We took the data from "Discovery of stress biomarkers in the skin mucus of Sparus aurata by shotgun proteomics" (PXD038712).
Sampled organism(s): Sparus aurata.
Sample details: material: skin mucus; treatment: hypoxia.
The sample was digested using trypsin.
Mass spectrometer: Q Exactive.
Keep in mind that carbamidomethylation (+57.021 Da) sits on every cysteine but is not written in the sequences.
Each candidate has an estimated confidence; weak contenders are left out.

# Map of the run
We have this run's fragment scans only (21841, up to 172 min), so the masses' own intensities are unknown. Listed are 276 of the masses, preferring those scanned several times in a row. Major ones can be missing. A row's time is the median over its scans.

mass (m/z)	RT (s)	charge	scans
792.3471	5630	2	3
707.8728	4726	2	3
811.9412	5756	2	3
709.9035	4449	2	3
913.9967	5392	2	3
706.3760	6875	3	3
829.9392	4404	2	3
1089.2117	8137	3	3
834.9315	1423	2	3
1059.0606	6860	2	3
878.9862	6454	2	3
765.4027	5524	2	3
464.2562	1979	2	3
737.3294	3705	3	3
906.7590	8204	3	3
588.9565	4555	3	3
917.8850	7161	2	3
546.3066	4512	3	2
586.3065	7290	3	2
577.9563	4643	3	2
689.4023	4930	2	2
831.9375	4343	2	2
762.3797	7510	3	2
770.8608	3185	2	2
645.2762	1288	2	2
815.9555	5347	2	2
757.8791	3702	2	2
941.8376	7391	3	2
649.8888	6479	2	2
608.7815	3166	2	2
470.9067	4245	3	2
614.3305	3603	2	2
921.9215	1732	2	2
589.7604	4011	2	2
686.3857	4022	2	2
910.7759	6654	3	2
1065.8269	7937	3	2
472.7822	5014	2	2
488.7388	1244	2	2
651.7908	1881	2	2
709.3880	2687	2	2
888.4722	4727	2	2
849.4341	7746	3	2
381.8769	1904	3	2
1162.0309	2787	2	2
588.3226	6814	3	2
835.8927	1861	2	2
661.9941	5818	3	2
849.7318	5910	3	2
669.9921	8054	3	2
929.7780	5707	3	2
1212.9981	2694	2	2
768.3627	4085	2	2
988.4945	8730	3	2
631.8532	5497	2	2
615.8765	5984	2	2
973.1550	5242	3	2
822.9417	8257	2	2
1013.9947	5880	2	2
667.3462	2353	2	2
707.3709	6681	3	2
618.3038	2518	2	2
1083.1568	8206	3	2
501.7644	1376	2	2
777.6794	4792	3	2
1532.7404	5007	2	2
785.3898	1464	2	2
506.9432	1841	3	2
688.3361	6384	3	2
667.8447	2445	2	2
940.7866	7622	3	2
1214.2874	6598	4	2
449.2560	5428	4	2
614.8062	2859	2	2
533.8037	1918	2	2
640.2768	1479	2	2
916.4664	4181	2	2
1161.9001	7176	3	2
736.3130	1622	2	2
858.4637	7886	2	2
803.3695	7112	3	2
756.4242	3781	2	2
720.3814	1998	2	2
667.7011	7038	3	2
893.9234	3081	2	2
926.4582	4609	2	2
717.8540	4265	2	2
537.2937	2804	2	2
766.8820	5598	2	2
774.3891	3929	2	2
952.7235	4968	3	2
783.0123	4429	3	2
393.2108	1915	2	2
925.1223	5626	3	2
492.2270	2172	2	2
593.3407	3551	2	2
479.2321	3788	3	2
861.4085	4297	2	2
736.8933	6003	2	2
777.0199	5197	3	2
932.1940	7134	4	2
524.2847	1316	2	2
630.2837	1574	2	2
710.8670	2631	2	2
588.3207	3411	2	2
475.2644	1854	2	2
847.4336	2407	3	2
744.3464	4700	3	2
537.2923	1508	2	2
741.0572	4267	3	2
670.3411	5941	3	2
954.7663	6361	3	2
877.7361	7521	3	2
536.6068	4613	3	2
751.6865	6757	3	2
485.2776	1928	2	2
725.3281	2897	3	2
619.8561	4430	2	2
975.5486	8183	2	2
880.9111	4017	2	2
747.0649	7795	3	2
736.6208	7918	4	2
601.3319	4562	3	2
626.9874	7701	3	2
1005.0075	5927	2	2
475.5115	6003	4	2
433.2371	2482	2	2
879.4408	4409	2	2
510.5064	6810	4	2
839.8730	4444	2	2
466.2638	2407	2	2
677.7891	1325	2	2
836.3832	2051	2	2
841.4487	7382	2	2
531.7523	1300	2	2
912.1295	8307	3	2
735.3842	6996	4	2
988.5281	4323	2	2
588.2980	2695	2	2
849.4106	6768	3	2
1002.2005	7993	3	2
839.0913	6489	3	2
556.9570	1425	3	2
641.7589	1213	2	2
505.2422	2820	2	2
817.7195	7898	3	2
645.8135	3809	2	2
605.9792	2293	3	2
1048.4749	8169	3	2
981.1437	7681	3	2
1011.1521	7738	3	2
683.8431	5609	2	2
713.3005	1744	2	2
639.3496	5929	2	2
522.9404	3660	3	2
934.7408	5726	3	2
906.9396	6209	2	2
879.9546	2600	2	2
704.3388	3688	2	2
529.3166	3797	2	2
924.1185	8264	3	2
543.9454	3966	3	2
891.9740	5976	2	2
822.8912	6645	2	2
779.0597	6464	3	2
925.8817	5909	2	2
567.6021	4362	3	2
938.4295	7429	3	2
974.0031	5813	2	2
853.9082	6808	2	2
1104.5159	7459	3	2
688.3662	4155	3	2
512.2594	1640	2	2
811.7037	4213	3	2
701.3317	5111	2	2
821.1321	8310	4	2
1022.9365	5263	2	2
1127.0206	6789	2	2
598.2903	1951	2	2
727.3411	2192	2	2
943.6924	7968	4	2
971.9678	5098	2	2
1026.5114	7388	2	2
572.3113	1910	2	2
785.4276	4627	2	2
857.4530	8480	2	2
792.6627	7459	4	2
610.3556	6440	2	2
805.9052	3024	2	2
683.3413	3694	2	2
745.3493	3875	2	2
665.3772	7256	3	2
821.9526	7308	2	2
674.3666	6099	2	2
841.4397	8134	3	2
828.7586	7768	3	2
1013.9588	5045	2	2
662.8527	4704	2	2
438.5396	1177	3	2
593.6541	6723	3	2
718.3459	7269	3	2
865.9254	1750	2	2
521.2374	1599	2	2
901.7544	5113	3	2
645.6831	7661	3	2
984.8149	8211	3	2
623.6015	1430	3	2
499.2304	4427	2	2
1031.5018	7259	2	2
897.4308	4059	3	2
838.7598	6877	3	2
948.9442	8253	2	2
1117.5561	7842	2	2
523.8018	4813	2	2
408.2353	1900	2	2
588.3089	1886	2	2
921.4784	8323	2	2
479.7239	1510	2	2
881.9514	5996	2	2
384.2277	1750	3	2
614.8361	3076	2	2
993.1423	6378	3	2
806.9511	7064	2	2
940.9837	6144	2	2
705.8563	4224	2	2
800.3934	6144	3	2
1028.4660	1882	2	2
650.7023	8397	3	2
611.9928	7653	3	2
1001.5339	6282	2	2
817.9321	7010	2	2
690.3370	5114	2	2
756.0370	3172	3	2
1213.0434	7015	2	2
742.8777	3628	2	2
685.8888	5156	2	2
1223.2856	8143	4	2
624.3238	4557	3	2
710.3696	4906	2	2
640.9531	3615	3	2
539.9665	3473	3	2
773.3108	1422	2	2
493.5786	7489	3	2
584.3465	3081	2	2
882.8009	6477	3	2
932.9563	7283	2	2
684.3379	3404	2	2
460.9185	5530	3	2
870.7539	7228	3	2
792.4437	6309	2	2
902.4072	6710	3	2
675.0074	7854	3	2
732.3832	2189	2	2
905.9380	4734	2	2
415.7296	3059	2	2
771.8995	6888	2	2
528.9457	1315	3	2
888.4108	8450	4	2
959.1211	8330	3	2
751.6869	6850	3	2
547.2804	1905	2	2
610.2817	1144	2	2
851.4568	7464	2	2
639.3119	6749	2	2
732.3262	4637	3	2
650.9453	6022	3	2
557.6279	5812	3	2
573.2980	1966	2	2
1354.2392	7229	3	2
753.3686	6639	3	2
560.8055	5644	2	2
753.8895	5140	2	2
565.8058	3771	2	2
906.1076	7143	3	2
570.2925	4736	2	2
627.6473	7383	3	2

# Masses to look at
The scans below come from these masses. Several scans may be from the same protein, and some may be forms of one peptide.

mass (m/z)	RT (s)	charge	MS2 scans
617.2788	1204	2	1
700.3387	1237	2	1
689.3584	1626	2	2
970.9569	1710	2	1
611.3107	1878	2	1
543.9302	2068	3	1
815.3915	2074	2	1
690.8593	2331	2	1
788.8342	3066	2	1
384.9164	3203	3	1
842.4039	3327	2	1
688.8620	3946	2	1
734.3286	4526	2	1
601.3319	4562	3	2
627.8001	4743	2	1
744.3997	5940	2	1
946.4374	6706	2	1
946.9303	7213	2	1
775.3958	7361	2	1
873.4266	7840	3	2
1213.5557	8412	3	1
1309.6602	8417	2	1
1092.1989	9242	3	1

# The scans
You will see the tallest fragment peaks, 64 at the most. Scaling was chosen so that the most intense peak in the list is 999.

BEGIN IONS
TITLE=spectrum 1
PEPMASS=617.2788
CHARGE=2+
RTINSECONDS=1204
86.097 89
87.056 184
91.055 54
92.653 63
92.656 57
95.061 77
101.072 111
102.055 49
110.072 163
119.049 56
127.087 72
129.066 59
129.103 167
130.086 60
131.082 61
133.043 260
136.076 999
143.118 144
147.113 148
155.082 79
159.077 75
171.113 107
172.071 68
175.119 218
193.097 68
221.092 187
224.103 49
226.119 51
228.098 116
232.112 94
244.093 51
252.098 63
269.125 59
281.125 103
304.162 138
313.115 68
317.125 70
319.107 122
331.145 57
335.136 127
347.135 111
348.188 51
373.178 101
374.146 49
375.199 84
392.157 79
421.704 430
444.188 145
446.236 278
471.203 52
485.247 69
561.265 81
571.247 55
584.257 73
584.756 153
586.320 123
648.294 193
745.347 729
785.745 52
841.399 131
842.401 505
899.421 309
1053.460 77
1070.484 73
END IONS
Best hit: YGNGPPSDAAER (99%)
Assigned peaks: {"87.056": "imm(N)", "102.055": "imm(E)", "127.087": "internal GP-28", "136.076": "imm(Y)", "155.082": "internal GP", "172.071": "internal GN", "175.119": "y1", "193.097": "a2", "221.092": "b2", "269.125": "internal NGP", "304.162": "y2", "317.125": "b3-18", "335.136": "b3", "373.178": "y7^2", "374.146": "b4-18", "375.199": "y3", "392.157": "b4", "421.704": "y8^2", "446.236": "y4", "471.203": "b5-18", "561.265": "y5", "648.294": "y6", "745.347": "y7", "842.401": "y8", "899.421": "y9", "1053.460": "y11-17", "1070.484": "y11"}

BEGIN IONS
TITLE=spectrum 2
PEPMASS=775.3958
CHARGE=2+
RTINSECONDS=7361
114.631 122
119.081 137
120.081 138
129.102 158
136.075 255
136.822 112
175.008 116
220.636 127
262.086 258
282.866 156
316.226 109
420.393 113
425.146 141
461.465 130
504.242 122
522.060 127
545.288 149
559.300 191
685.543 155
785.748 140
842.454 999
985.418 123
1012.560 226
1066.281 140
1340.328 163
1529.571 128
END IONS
Best hit: TCYLGLPSLPCLR (90%)
Assigned peaks: {"136.075": "imm(Y)", "262.086": "b2", "425.146": "b3", "545.288": "y4", "842.454": "y7", "1012.560": "y9"}

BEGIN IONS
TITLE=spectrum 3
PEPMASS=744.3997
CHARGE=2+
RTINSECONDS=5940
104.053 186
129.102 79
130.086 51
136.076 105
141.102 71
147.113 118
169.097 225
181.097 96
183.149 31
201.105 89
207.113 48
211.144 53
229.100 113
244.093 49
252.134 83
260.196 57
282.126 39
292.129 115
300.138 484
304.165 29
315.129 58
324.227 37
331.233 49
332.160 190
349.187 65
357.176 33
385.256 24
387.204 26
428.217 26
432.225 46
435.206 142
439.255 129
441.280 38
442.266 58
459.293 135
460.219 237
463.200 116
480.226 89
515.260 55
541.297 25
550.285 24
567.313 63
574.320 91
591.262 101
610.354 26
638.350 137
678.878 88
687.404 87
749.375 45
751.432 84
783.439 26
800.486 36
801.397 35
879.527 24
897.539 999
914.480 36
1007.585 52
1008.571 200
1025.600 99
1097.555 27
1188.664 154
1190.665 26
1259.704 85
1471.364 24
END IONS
Best hit: MPAYQPLLDQAIK (99%)
Assigned peaks: {"104.053": "imm(M)", "129.102": "y1-18", "130.086": "y1-17", "136.076": "imm(Y)", "141.102": "internal PA-28", "147.113": "y1", "169.097": "internal PA", "183.149": "internal PL-28", "201.105": "a2", "211.144": "internal PL", "229.100": "b2", "244.093": "internal DQ", "260.196": "y2", "282.126": "b3-18", "292.129": "internal YQ", "300.138": "b3", "315.129": "internal DQA", "324.227": "internal PLL", "331.233": "y3", "332.160": "internal PAY", "357.176": "internal LDQ", "428.217": "internal LDQA", "435.206": "a4", "439.255": "internal PLLD", "441.280": "y4-18", "442.266": "y4-17", "459.293": "y4", "460.219": "internal PAYQ", "463.200": "b4", "567.313": "internal PLLDQ", "574.320": "y5", "591.262": "b5", "638.350": "internal PLLDQA", "678.878": "y12^2", "687.404": "y6", "800.486": "y7", "801.397": "b7", "879.527": "y8-18", "897.539": "y8", "914.480": "b8", "1007.585": "y9-18", "1008.571": "y9-17", "1025.600": "y9", "1188.664": "y10", "1259.704": "y11"}

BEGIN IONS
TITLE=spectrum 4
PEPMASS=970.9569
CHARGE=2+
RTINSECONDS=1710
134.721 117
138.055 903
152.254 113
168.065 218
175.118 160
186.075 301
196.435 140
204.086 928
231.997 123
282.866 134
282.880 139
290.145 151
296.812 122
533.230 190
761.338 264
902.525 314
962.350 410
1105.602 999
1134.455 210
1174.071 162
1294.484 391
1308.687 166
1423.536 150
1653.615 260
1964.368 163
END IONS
Best hit: unassigned
Several fragments fit a peptide of similar m/z: QCTEECDEELDNEDR/2 at m/z 971.36, with y1 175.118, y2 290.145, y4 533.230, y6 761.338, y9 1134.455, y10 1294.484, y11 1423.536, y13 1653.615

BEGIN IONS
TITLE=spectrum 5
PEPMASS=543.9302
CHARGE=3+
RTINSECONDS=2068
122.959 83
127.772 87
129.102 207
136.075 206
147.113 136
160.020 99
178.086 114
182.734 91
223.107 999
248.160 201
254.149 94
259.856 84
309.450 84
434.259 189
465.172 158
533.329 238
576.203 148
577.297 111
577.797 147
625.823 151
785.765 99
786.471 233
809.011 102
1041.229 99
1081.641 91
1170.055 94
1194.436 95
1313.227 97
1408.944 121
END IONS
Best hit: SYEPHDDPGVVSVTK (99%)
Assigned peaks: {"129.102": "y1-18", "136.075": "imm(Y)", "147.113": "y1", "223.107": "a2", "248.160": "y2", "254.149": "internal PGV", "434.259": "y4", "465.172": "internal PHDD", "533.329": "y5", "577.297": "y11^2", "577.797": "y11^2 iso1", "625.823": "y12^2", "786.471": "y8"}

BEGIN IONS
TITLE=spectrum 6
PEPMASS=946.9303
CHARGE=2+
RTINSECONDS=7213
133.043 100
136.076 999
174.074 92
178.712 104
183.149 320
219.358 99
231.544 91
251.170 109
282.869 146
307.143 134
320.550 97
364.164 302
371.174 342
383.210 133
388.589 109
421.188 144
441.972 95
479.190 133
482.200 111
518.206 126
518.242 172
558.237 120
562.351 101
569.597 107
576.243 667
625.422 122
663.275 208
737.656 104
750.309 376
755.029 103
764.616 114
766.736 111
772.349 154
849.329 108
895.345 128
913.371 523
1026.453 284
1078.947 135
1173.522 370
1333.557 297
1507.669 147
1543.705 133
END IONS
Best hit: VSYPLCFIYSSPN[Deamidated]GCK (99%)
Assigned peaks: {"133.043": "imm(C(cam))", "136.076": "imm(Y)", "307.143": "y2", "364.164": "y3", "371.174": "internal PLC", "421.188": "internal LCF", "479.190": "y4", "518.242": "internal PLCF", "576.243": "y5", "663.275": "y6", "750.309": "y7", "772.349": "y13^2", "913.371": "y8", "1026.453": "y9", "1173.522": "y10", "1333.557": "y11"}

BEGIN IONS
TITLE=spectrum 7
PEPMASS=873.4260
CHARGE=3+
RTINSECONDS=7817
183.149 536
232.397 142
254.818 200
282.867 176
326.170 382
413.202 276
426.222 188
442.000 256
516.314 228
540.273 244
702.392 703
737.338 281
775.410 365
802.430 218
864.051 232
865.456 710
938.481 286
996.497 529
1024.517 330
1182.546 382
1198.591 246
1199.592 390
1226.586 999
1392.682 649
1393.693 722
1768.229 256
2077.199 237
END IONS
Best hit: RGFEVLYMTEPIDEYCVQQLK (90%)
Assigned peaks: {"326.170": "internal PID", "516.314": "y4", "540.273": "b9-18^2", "702.392": "b6", "775.410": "y6", "865.456": "b7", "938.481": "y7", "996.497": "b8", "1182.546": "y9", "1198.591": "a10", "1226.586": "b10", "1392.682": "y11", "1393.693": "y11 iso1"}

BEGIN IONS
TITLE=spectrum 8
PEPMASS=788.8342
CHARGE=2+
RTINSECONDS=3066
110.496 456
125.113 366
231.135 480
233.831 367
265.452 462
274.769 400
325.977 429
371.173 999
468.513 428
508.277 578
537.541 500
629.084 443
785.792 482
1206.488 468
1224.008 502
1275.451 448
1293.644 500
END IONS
Best hit: CPLSGACYCPTYK (60%); alternatively anything else (40%)
Assigned peaks: {"371.173": "b3", "508.277": "y4", "1206.488": "y10"}

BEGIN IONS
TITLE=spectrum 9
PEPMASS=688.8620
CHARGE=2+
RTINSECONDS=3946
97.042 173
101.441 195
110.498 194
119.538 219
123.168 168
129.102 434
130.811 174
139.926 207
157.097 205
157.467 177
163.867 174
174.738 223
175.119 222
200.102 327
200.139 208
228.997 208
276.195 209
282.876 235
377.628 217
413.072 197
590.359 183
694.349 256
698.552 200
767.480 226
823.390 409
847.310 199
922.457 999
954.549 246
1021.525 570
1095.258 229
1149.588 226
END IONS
Best hit: GVAQVVEYNEIR (99%)
Assigned peaks: {"129.102": "a2", "157.097": "b2", "175.119": "y1", "200.102": "internal AQ", "200.139": "a3", "694.349": "y5", "823.390": "y6", "922.457": "y7", "1021.525": "y8", "1149.588": "y9"}

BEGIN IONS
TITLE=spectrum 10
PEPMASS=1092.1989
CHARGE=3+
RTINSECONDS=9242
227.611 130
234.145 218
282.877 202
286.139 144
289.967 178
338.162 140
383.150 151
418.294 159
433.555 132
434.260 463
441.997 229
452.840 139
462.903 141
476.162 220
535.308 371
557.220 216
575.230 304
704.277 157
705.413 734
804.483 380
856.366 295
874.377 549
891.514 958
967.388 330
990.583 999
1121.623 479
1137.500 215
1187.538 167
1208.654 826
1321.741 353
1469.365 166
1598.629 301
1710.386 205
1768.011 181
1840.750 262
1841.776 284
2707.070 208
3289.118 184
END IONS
Best hit: SSDGEVEGLTDDYTELEILSMVSVGLTSLSK (99%)
Assigned peaks: {"234.145": "y2", "286.139": "internal GEV", "434.260": "y4", "476.162": "b5", "535.308": "y5", "557.220": "b6-18", "575.230": "b6", "704.277": "b7", "705.413": "y7", "804.483": "y8", "856.366": "b9-18", "874.377": "b9", "891.514": "y9", "990.583": "y10", "1121.623": "y11", "1208.654": "y12", "1321.741": "y13", "1598.629": "b15", "1840.750": "b17"}

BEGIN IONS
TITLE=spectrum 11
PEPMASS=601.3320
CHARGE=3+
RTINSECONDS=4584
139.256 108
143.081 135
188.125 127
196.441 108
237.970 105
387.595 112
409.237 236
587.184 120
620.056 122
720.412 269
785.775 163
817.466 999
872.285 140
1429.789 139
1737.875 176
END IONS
Best hit: AASDIALTELPPTHPIR (60%); alternatively anything else (40%)
Assigned peaks: {"143.081": "b2", "409.237": "y7^2", "720.412": "y6", "817.466": "y7"}

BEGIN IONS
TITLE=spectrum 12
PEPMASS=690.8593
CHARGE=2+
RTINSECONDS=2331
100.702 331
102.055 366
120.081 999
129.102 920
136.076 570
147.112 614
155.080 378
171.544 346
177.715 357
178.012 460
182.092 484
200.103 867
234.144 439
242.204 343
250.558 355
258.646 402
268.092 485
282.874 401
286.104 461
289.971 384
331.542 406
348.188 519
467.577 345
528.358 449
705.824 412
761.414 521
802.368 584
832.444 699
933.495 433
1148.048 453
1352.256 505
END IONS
Best hit: QAFTTAATLQSNK (99%)
Assigned peaks: {"120.081": "imm(F)", "129.102": "y1-18", "147.112": "y1", "182.092": "b2-18", "200.103": "b2", "348.188": "y3", "761.414": "y7", "832.444": "y8", "933.495": "y9"}

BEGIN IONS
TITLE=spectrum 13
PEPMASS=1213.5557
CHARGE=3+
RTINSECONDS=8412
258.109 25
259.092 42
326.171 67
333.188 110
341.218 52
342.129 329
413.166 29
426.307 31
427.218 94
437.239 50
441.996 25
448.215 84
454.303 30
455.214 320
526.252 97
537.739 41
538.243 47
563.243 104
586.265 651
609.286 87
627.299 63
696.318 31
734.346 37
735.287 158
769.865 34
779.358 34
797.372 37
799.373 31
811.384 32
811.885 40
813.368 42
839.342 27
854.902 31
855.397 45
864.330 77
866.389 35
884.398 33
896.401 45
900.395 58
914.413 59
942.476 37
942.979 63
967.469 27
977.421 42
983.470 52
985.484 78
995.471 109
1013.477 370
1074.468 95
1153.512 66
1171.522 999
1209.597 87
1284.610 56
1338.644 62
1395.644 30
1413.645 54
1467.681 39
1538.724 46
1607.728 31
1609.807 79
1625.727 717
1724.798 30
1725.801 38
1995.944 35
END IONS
Best hit: LGLGIDDDDVPVEEATSTSVPDEIPPLEGDDDASR (90%)
Assigned peaks: {"259.092": "internal EE", "326.171": "internal PVE", "333.188": "y3", "341.218": "b4", "342.129": "internal PDE", "426.307": "a5", "437.239": "internal EIPP", "448.215": "y4", "454.303": "b5", "455.214": "internal PVEE", "526.252": "internal PVEEA", "537.739": "y10^2", "538.243": "y10^2 iso1", "563.243": "y5", "586.265": "y11^2", "609.286": "internal PPLEGD", "627.299": "internal PVEEAT", "735.287": "y7", "813.368": "y15^2", "864.330": "y8", "896.401": "b9-18", "914.413": "b9", "977.421": "y9", "985.484": "a10", "995.471": "b10-18", "1013.477": "b10", "1074.468": "y10", "1153.512": "y11-18", "1171.522": "y11", "1209.597": "b12", "1284.610": "y12", "1338.644": "b13", "1395.644": "y13-18", "1413.645": "y13", "1467.681": "b14", "1538.724": "b15", "1607.728": "y15-18", "1625.727": "y15", "1724.798": "y16", "1725.801": "y16 iso1", "1995.944": "b20-18"}

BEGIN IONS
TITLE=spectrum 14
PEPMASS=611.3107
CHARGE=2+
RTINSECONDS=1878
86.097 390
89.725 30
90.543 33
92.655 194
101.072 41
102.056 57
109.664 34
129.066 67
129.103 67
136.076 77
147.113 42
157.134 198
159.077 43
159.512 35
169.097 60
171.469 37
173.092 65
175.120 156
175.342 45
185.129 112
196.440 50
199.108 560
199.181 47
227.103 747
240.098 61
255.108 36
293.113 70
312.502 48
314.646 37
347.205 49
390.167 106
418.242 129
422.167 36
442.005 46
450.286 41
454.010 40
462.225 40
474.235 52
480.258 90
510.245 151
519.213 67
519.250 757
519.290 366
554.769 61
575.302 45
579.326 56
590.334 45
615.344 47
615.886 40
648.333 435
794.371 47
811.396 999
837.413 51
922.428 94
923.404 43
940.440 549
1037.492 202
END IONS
Best hit: LAPEYETAATR (99%)
Assigned peaks: {"86.097": "imm(L/I)", "102.056": "imm(E)", "136.076": "imm(Y)", "157.134": "a2", "169.097": "internal AP", "173.092": "internal TA", "175.120": "y1", "185.129": "b2", "199.108": "internal PE-28", "227.103": "internal PE", "293.113": "internal EY", "347.205": "y3", "390.167": "internal PEY", "418.242": "y4", "510.245": "y9-18^2", "519.213": "internal PEYE", "519.250": "y9^2", "519.290": "y5", "554.769": "y10^2", "648.333": "y6", "794.371": "y7-17", "811.396": "y7", "922.428": "y8-18", "940.440": "y8", "1037.492": "y9"}

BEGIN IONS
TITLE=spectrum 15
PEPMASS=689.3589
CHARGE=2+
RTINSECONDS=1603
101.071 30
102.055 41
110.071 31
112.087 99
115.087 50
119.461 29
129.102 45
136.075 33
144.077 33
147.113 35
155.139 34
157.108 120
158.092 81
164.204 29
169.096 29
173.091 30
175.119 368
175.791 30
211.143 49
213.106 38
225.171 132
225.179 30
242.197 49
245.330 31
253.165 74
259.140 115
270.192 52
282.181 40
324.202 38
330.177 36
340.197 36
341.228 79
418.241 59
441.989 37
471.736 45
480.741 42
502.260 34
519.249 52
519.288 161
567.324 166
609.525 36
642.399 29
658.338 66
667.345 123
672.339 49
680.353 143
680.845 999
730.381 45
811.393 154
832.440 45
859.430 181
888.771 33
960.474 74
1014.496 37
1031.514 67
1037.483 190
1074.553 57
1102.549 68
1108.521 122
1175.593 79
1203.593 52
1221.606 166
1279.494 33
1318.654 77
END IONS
Against scan 14, this peptide measures about 156.10 Da heavier. The peaks in common include scan 14's y1, y4, y5, y7, y9 and y9^2. Moved by the same mass: scan 14's b2 to 341.228 (b3 here).
Best hit: RLAPEYETAATR (99%)
Assigned peaks: {"102.055": "imm(E)", "112.087": "imm(R-17)", "136.075": "imm(Y)", "157.108": "y1-18", "158.092": "y1-17", "169.096": "internal AP", "173.091": "internal TA", "175.119": "y1", "242.197": "a2", "253.165": "b2-17", "259.140": "y2-17", "270.192": "b2", "282.181": "internal LAP", "324.202": "b3-17", "330.177": "y3-17", "341.228": "b3", "418.241": "y4", "471.736": "b8-18^2", "480.741": "b8^2", "502.260": "y5-17", "519.249": "y9^2", "519.288": "y5", "567.324": "b5", "680.353": "parent-18^2", "680.845": "parent-17^2", "730.381": "b6", "811.393": "y7", "859.430": "b7", "960.474": "b8", "1014.496": "b9-17", "1031.514": "b9", "1037.483": "y9", "1074.553": "a10", "1102.549": "b10", "1108.521": "y10", "1203.593": "b11", "1221.606": "y11"}

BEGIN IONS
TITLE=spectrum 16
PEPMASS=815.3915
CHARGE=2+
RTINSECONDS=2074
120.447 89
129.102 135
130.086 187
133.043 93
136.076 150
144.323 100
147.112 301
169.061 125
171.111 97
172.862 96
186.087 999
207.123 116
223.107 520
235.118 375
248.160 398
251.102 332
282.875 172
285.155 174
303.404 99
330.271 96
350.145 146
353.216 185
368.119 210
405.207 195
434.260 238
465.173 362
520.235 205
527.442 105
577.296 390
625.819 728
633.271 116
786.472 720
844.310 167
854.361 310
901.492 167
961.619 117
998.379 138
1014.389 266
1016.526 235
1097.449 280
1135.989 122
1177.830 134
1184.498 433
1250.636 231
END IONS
The same neutral mass as scan 5, in a different charge state and at about the same time. Recurring here: scan 5's y1, y2, y4, y8, y11^2 and y12^2.
Best hit: SYEPHDDPGVVSVTK (99%)
Assigned peaks: {"129.102": "y1-18", "130.086": "y1-17", "136.076": "imm(Y)", "147.112": "y1", "207.123": "internal PH-28", "223.107": "a2", "235.118": "internal PH", "248.160": "y2", "251.102": "b2", "350.145": "internal PHD", "353.216": "internal PGVV", "368.119": "internal HDD", "434.260": "y4", "465.173": "internal PHDD", "577.296": "y11^2", "625.819": "y12^2", "633.271": "b12-18^2", "786.472": "y8", "844.310": "b7", "901.492": "y9", "998.379": "b9", "1016.526": "y10", "1097.449": "b10", "1250.636": "y12"}
Probable co-eluting peptide: GQVCGLCGNYDGNSK/2 at m/z 814.84, with b2 186.087, b3 285.155, y4 405.207, y5 520.235, y8 854.361, y9 1014.389, y11 1184.498

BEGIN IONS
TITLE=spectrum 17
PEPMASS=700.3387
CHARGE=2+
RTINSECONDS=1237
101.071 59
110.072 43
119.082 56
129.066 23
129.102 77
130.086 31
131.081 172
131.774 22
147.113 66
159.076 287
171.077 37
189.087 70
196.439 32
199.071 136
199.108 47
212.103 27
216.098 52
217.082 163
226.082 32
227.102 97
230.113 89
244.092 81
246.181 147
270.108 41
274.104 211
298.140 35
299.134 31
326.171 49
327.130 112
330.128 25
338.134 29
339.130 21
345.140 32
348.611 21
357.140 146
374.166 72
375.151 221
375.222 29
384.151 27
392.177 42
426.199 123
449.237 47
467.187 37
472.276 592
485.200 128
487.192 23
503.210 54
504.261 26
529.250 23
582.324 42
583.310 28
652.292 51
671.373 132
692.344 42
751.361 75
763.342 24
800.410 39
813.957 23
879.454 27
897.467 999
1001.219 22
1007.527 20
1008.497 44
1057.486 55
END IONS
Best hit: SADTQPEAQPEVK (99%)
Assigned peaks: {"101.071": "imm(Q)", "129.102": "y1-18", "130.086": "y1-17", "131.081": "a2", "147.113": "y1", "159.076": "b2", "189.087": "internal DT-28", "199.071": "internal DT-18", "199.108": "internal PE-28", "212.103": "internal TQ-18", "217.082": "internal DT", "227.102": "internal PE", "230.113": "internal TQ", "246.181": "y2", "274.104": "b3", "298.140": "internal PEA", "326.171": "internal PEV", "327.130": "internal DTQ-18", "345.140": "internal DTQ", "357.140": "b4-18", "375.151": "b4", "375.222": "y3", "426.199": "internal QPEA", "449.237": "y8^2", "472.276": "y4", "485.200": "b5-18", "503.210": "b5", "504.261": "y9-18^2", "582.324": "y5-18", "583.310": "y5-17", "652.292": "internal PEAQPE", "671.373": "y6", "800.410": "y7", "879.454": "y8-18", "897.467": "y8", "1008.497": "y9-17"}

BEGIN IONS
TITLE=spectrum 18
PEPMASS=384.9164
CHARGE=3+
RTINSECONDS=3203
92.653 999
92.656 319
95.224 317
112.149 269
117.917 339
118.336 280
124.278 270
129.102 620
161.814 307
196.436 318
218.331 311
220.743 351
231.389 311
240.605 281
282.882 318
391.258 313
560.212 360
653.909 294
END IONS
Best hit: KPNLQKLRR (60%); alternatively anything else (40%)
Assigned peaks: no ion series assigned

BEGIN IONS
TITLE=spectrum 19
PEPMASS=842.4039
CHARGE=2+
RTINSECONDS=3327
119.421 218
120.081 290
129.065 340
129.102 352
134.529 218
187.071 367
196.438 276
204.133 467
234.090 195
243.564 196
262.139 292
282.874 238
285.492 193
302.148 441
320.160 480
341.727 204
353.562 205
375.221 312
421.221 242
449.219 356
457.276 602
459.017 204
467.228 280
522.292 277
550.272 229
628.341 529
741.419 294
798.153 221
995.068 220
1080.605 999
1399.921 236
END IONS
Best hit: GEEQCPELIGNPVNK (90%)
Assigned peaks: {"129.102": "y1-18", "187.071": "b2", "457.276": "y4", "628.341": "y6", "741.419": "y7", "1080.605": "y10"}

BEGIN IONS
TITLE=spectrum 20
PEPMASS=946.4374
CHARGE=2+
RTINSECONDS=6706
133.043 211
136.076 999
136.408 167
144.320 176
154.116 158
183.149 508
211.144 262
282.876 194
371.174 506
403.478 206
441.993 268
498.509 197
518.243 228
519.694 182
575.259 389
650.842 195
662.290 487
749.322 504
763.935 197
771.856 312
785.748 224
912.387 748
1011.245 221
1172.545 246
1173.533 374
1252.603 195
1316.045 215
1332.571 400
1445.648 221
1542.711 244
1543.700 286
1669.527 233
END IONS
Against scan 6, the neutral mass is about 0.99 Da lighter. Shifted by that mass: scan 6's y5 to 575.259, y6 to 662.290, y7 to 749.322, y8 to 912.387, y10 to 1172.545.
Best hit: VSYPLCFIYSSPNGCK (99%)
Assigned peaks: {"133.043": "imm(C(cam))", "136.076": "imm(Y)", "183.149": "internal PL-28", "211.144": "internal PL", "371.174": "internal PLC", "518.243": "internal PLCF", "575.259": "y5", "662.290": "y6", "749.322": "y7", "771.856": "y13^2", "912.387": "y8", "1172.545": "y10", "1332.571": "y11", "1445.648": "y12", "1542.711": "y13"}

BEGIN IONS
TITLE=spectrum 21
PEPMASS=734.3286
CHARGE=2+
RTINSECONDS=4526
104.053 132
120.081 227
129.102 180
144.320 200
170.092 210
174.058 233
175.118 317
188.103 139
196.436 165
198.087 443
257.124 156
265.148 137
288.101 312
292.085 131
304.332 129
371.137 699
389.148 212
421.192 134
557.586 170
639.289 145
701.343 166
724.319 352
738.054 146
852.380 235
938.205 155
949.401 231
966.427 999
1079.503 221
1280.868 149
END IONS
Best hit: [Acetyl]-MNTLNQQYEER (99%)
Assigned peaks: {"104.053": "imm(M)", "174.058": "b1", "175.118": "y1", "257.124": "internal QQ", "288.101": "b2", "371.137": "b3-18", "389.148": "b3", "639.289": "y10-17^2", "724.319": "y5", "852.380": "y6", "949.401": "y7-17", "966.427": "y7", "1079.503": "y8"}

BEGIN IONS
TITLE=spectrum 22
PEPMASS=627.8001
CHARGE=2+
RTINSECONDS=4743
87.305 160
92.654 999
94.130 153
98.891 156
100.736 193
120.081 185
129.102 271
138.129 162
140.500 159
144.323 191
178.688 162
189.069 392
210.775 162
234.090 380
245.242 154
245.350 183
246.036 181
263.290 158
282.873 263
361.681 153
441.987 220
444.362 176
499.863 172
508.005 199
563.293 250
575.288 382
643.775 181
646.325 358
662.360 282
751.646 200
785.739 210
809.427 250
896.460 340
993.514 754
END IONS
Best hit: CTPSFVSFGPR (99%)
Assigned peaks: {"120.081": "imm(F)", "234.090": "a2", "563.293": "y5", "662.360": "y6", "809.427": "y7", "896.460": "y8", "993.514": "y9"}

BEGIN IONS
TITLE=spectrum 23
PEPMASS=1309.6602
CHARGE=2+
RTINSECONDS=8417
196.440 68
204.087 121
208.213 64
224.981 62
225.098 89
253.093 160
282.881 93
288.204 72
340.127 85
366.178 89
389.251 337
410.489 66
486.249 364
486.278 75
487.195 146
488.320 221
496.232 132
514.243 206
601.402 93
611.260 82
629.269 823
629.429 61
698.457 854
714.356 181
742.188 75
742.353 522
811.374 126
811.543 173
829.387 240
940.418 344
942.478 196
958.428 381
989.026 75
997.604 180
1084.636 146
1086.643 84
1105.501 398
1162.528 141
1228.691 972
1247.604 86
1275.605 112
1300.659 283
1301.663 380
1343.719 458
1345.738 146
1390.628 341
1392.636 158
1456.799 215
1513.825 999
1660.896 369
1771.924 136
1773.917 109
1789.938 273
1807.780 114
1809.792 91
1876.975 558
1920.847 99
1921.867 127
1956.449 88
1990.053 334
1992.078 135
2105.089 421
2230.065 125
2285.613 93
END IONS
Best hit: AAFSHDLSEFGLDGSSGELPLVTIR (99%)
Assigned peaks: {"225.098": "internal SH", "253.093": "internal HD", "288.204": "y2", "340.127": "internal SHD", "366.178": "internal HDL", "389.251": "y3", "486.249": "a5", "487.195": "internal FSHD", "488.320": "y4", "496.232": "b5-18", "514.243": "b5", "601.402": "y5", "611.260": "b6-18", "629.269": "b6", "698.457": "y6", "714.356": "a7", "742.353": "b7", "811.543": "y7", "829.387": "b8", "940.418": "b9-18", "958.428": "b9", "997.604": "y9", "1084.636": "y10", "1105.501": "b10", "1162.528": "b11", "1228.691": "y12", "1247.604": "a12", "1275.605": "b12", "1300.659": "parent-18^2", "1343.719": "y13", "1390.628": "b13", "1456.799": "y14", "1513.825": "y15", "1660.896": "y16", "1771.924": "y17-18", "1789.938": "y17", "1807.780": "b18", "1876.975": "y18", "1920.847": "b19", "1990.053": "y19", "2105.089": "y20", "2230.065": "b22"}

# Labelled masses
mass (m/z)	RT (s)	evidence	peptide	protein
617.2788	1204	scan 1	YGNGPPSDAAER	Mx3
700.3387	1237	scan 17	SADTQPEAQPEVK	tjp3
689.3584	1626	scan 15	RLAPEYETAATR	PDIA3
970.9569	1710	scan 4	unlabelled	-
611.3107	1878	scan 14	LAPEYETAATR	PDIA3
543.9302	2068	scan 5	SYEPHDDPGVVSVTK	TALDO1
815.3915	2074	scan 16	SYEPHDDPGVVSVTK	TALDO1
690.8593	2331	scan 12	QAFTTAATLQSNK	TBC1D4
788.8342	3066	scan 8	CPLSGACYCPTYK (uncertain)	COPA, if the peptide is right
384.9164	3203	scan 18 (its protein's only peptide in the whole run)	KPNLQKLRR (uncertain)	Acylphosphatase-1-like (A0A671U796), if the peptide is right (rests on one peptide)
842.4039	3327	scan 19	GEEQCPELIGNPVNK	GCLC
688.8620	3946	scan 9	GVAQVVEYNEIR	UAP1L1
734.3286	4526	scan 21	[Acetyl]-MNTLNQQYEER	Mx3
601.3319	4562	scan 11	AASDIALTELPPTHPIR (uncertain)	14-3-3 protein epsilon (A0A671W001), if the peptide is right
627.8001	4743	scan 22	CTPSFVSFGPR	HSPA4
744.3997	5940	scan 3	MPAYQPLLDQAIK	TALDO1
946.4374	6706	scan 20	VSYPLCFIYSSPNGCK	gmfg
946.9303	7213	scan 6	VSYPLCFIYSSPN[Deamidated]GCK	gmfg
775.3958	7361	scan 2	TCYLGLPSLPCLR	COPA
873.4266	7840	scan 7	RGFEVLYMTEPIDEYCVQQLK	HSP90AB1
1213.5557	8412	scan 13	LGLGIDDDDVPVEEATSTSVPDEIPPLEGDDDASR	HSP90AB1
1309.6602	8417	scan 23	AAFSHDLSEFGLDGSSGELPLVTIR	PDIA3
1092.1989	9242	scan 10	SSDGEVEGLTDDYTELEILSMVSVGLTSLSK	a variant or close relative of Acidic leucine-rich nuclear phosphoprotein 32 family member (A0A671V0R0)

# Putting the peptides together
- Scans 1 and 21: 2 peptides of Interferon-induced GTP-binding protein Mx (Mx3, C0L0J3). These scans cover residues 1-11 and 323-334 of its 623 residues.
- Scans 3, 5 and 16: 2 peptides of Transaldolase (TALDO1, A0A671TRA6). These scans cover residues 56-68 and 206-220 of its 339 residues.
- Scans 7 and 13: 2 peptides of Heat shock protein 90, alpha (cytosolic), class B member 1 (HSP90AB1, A0A671UEE4). These scans cover residues 563-583 and 743-777 of its 782 residues.
- Scans 14, 15 and 23: 3 peptides of Protein disulfide-isomerase (PDIA3, A0A671XUZ4). These scans cover residues 55-66 and 298-322 of its 504 residues.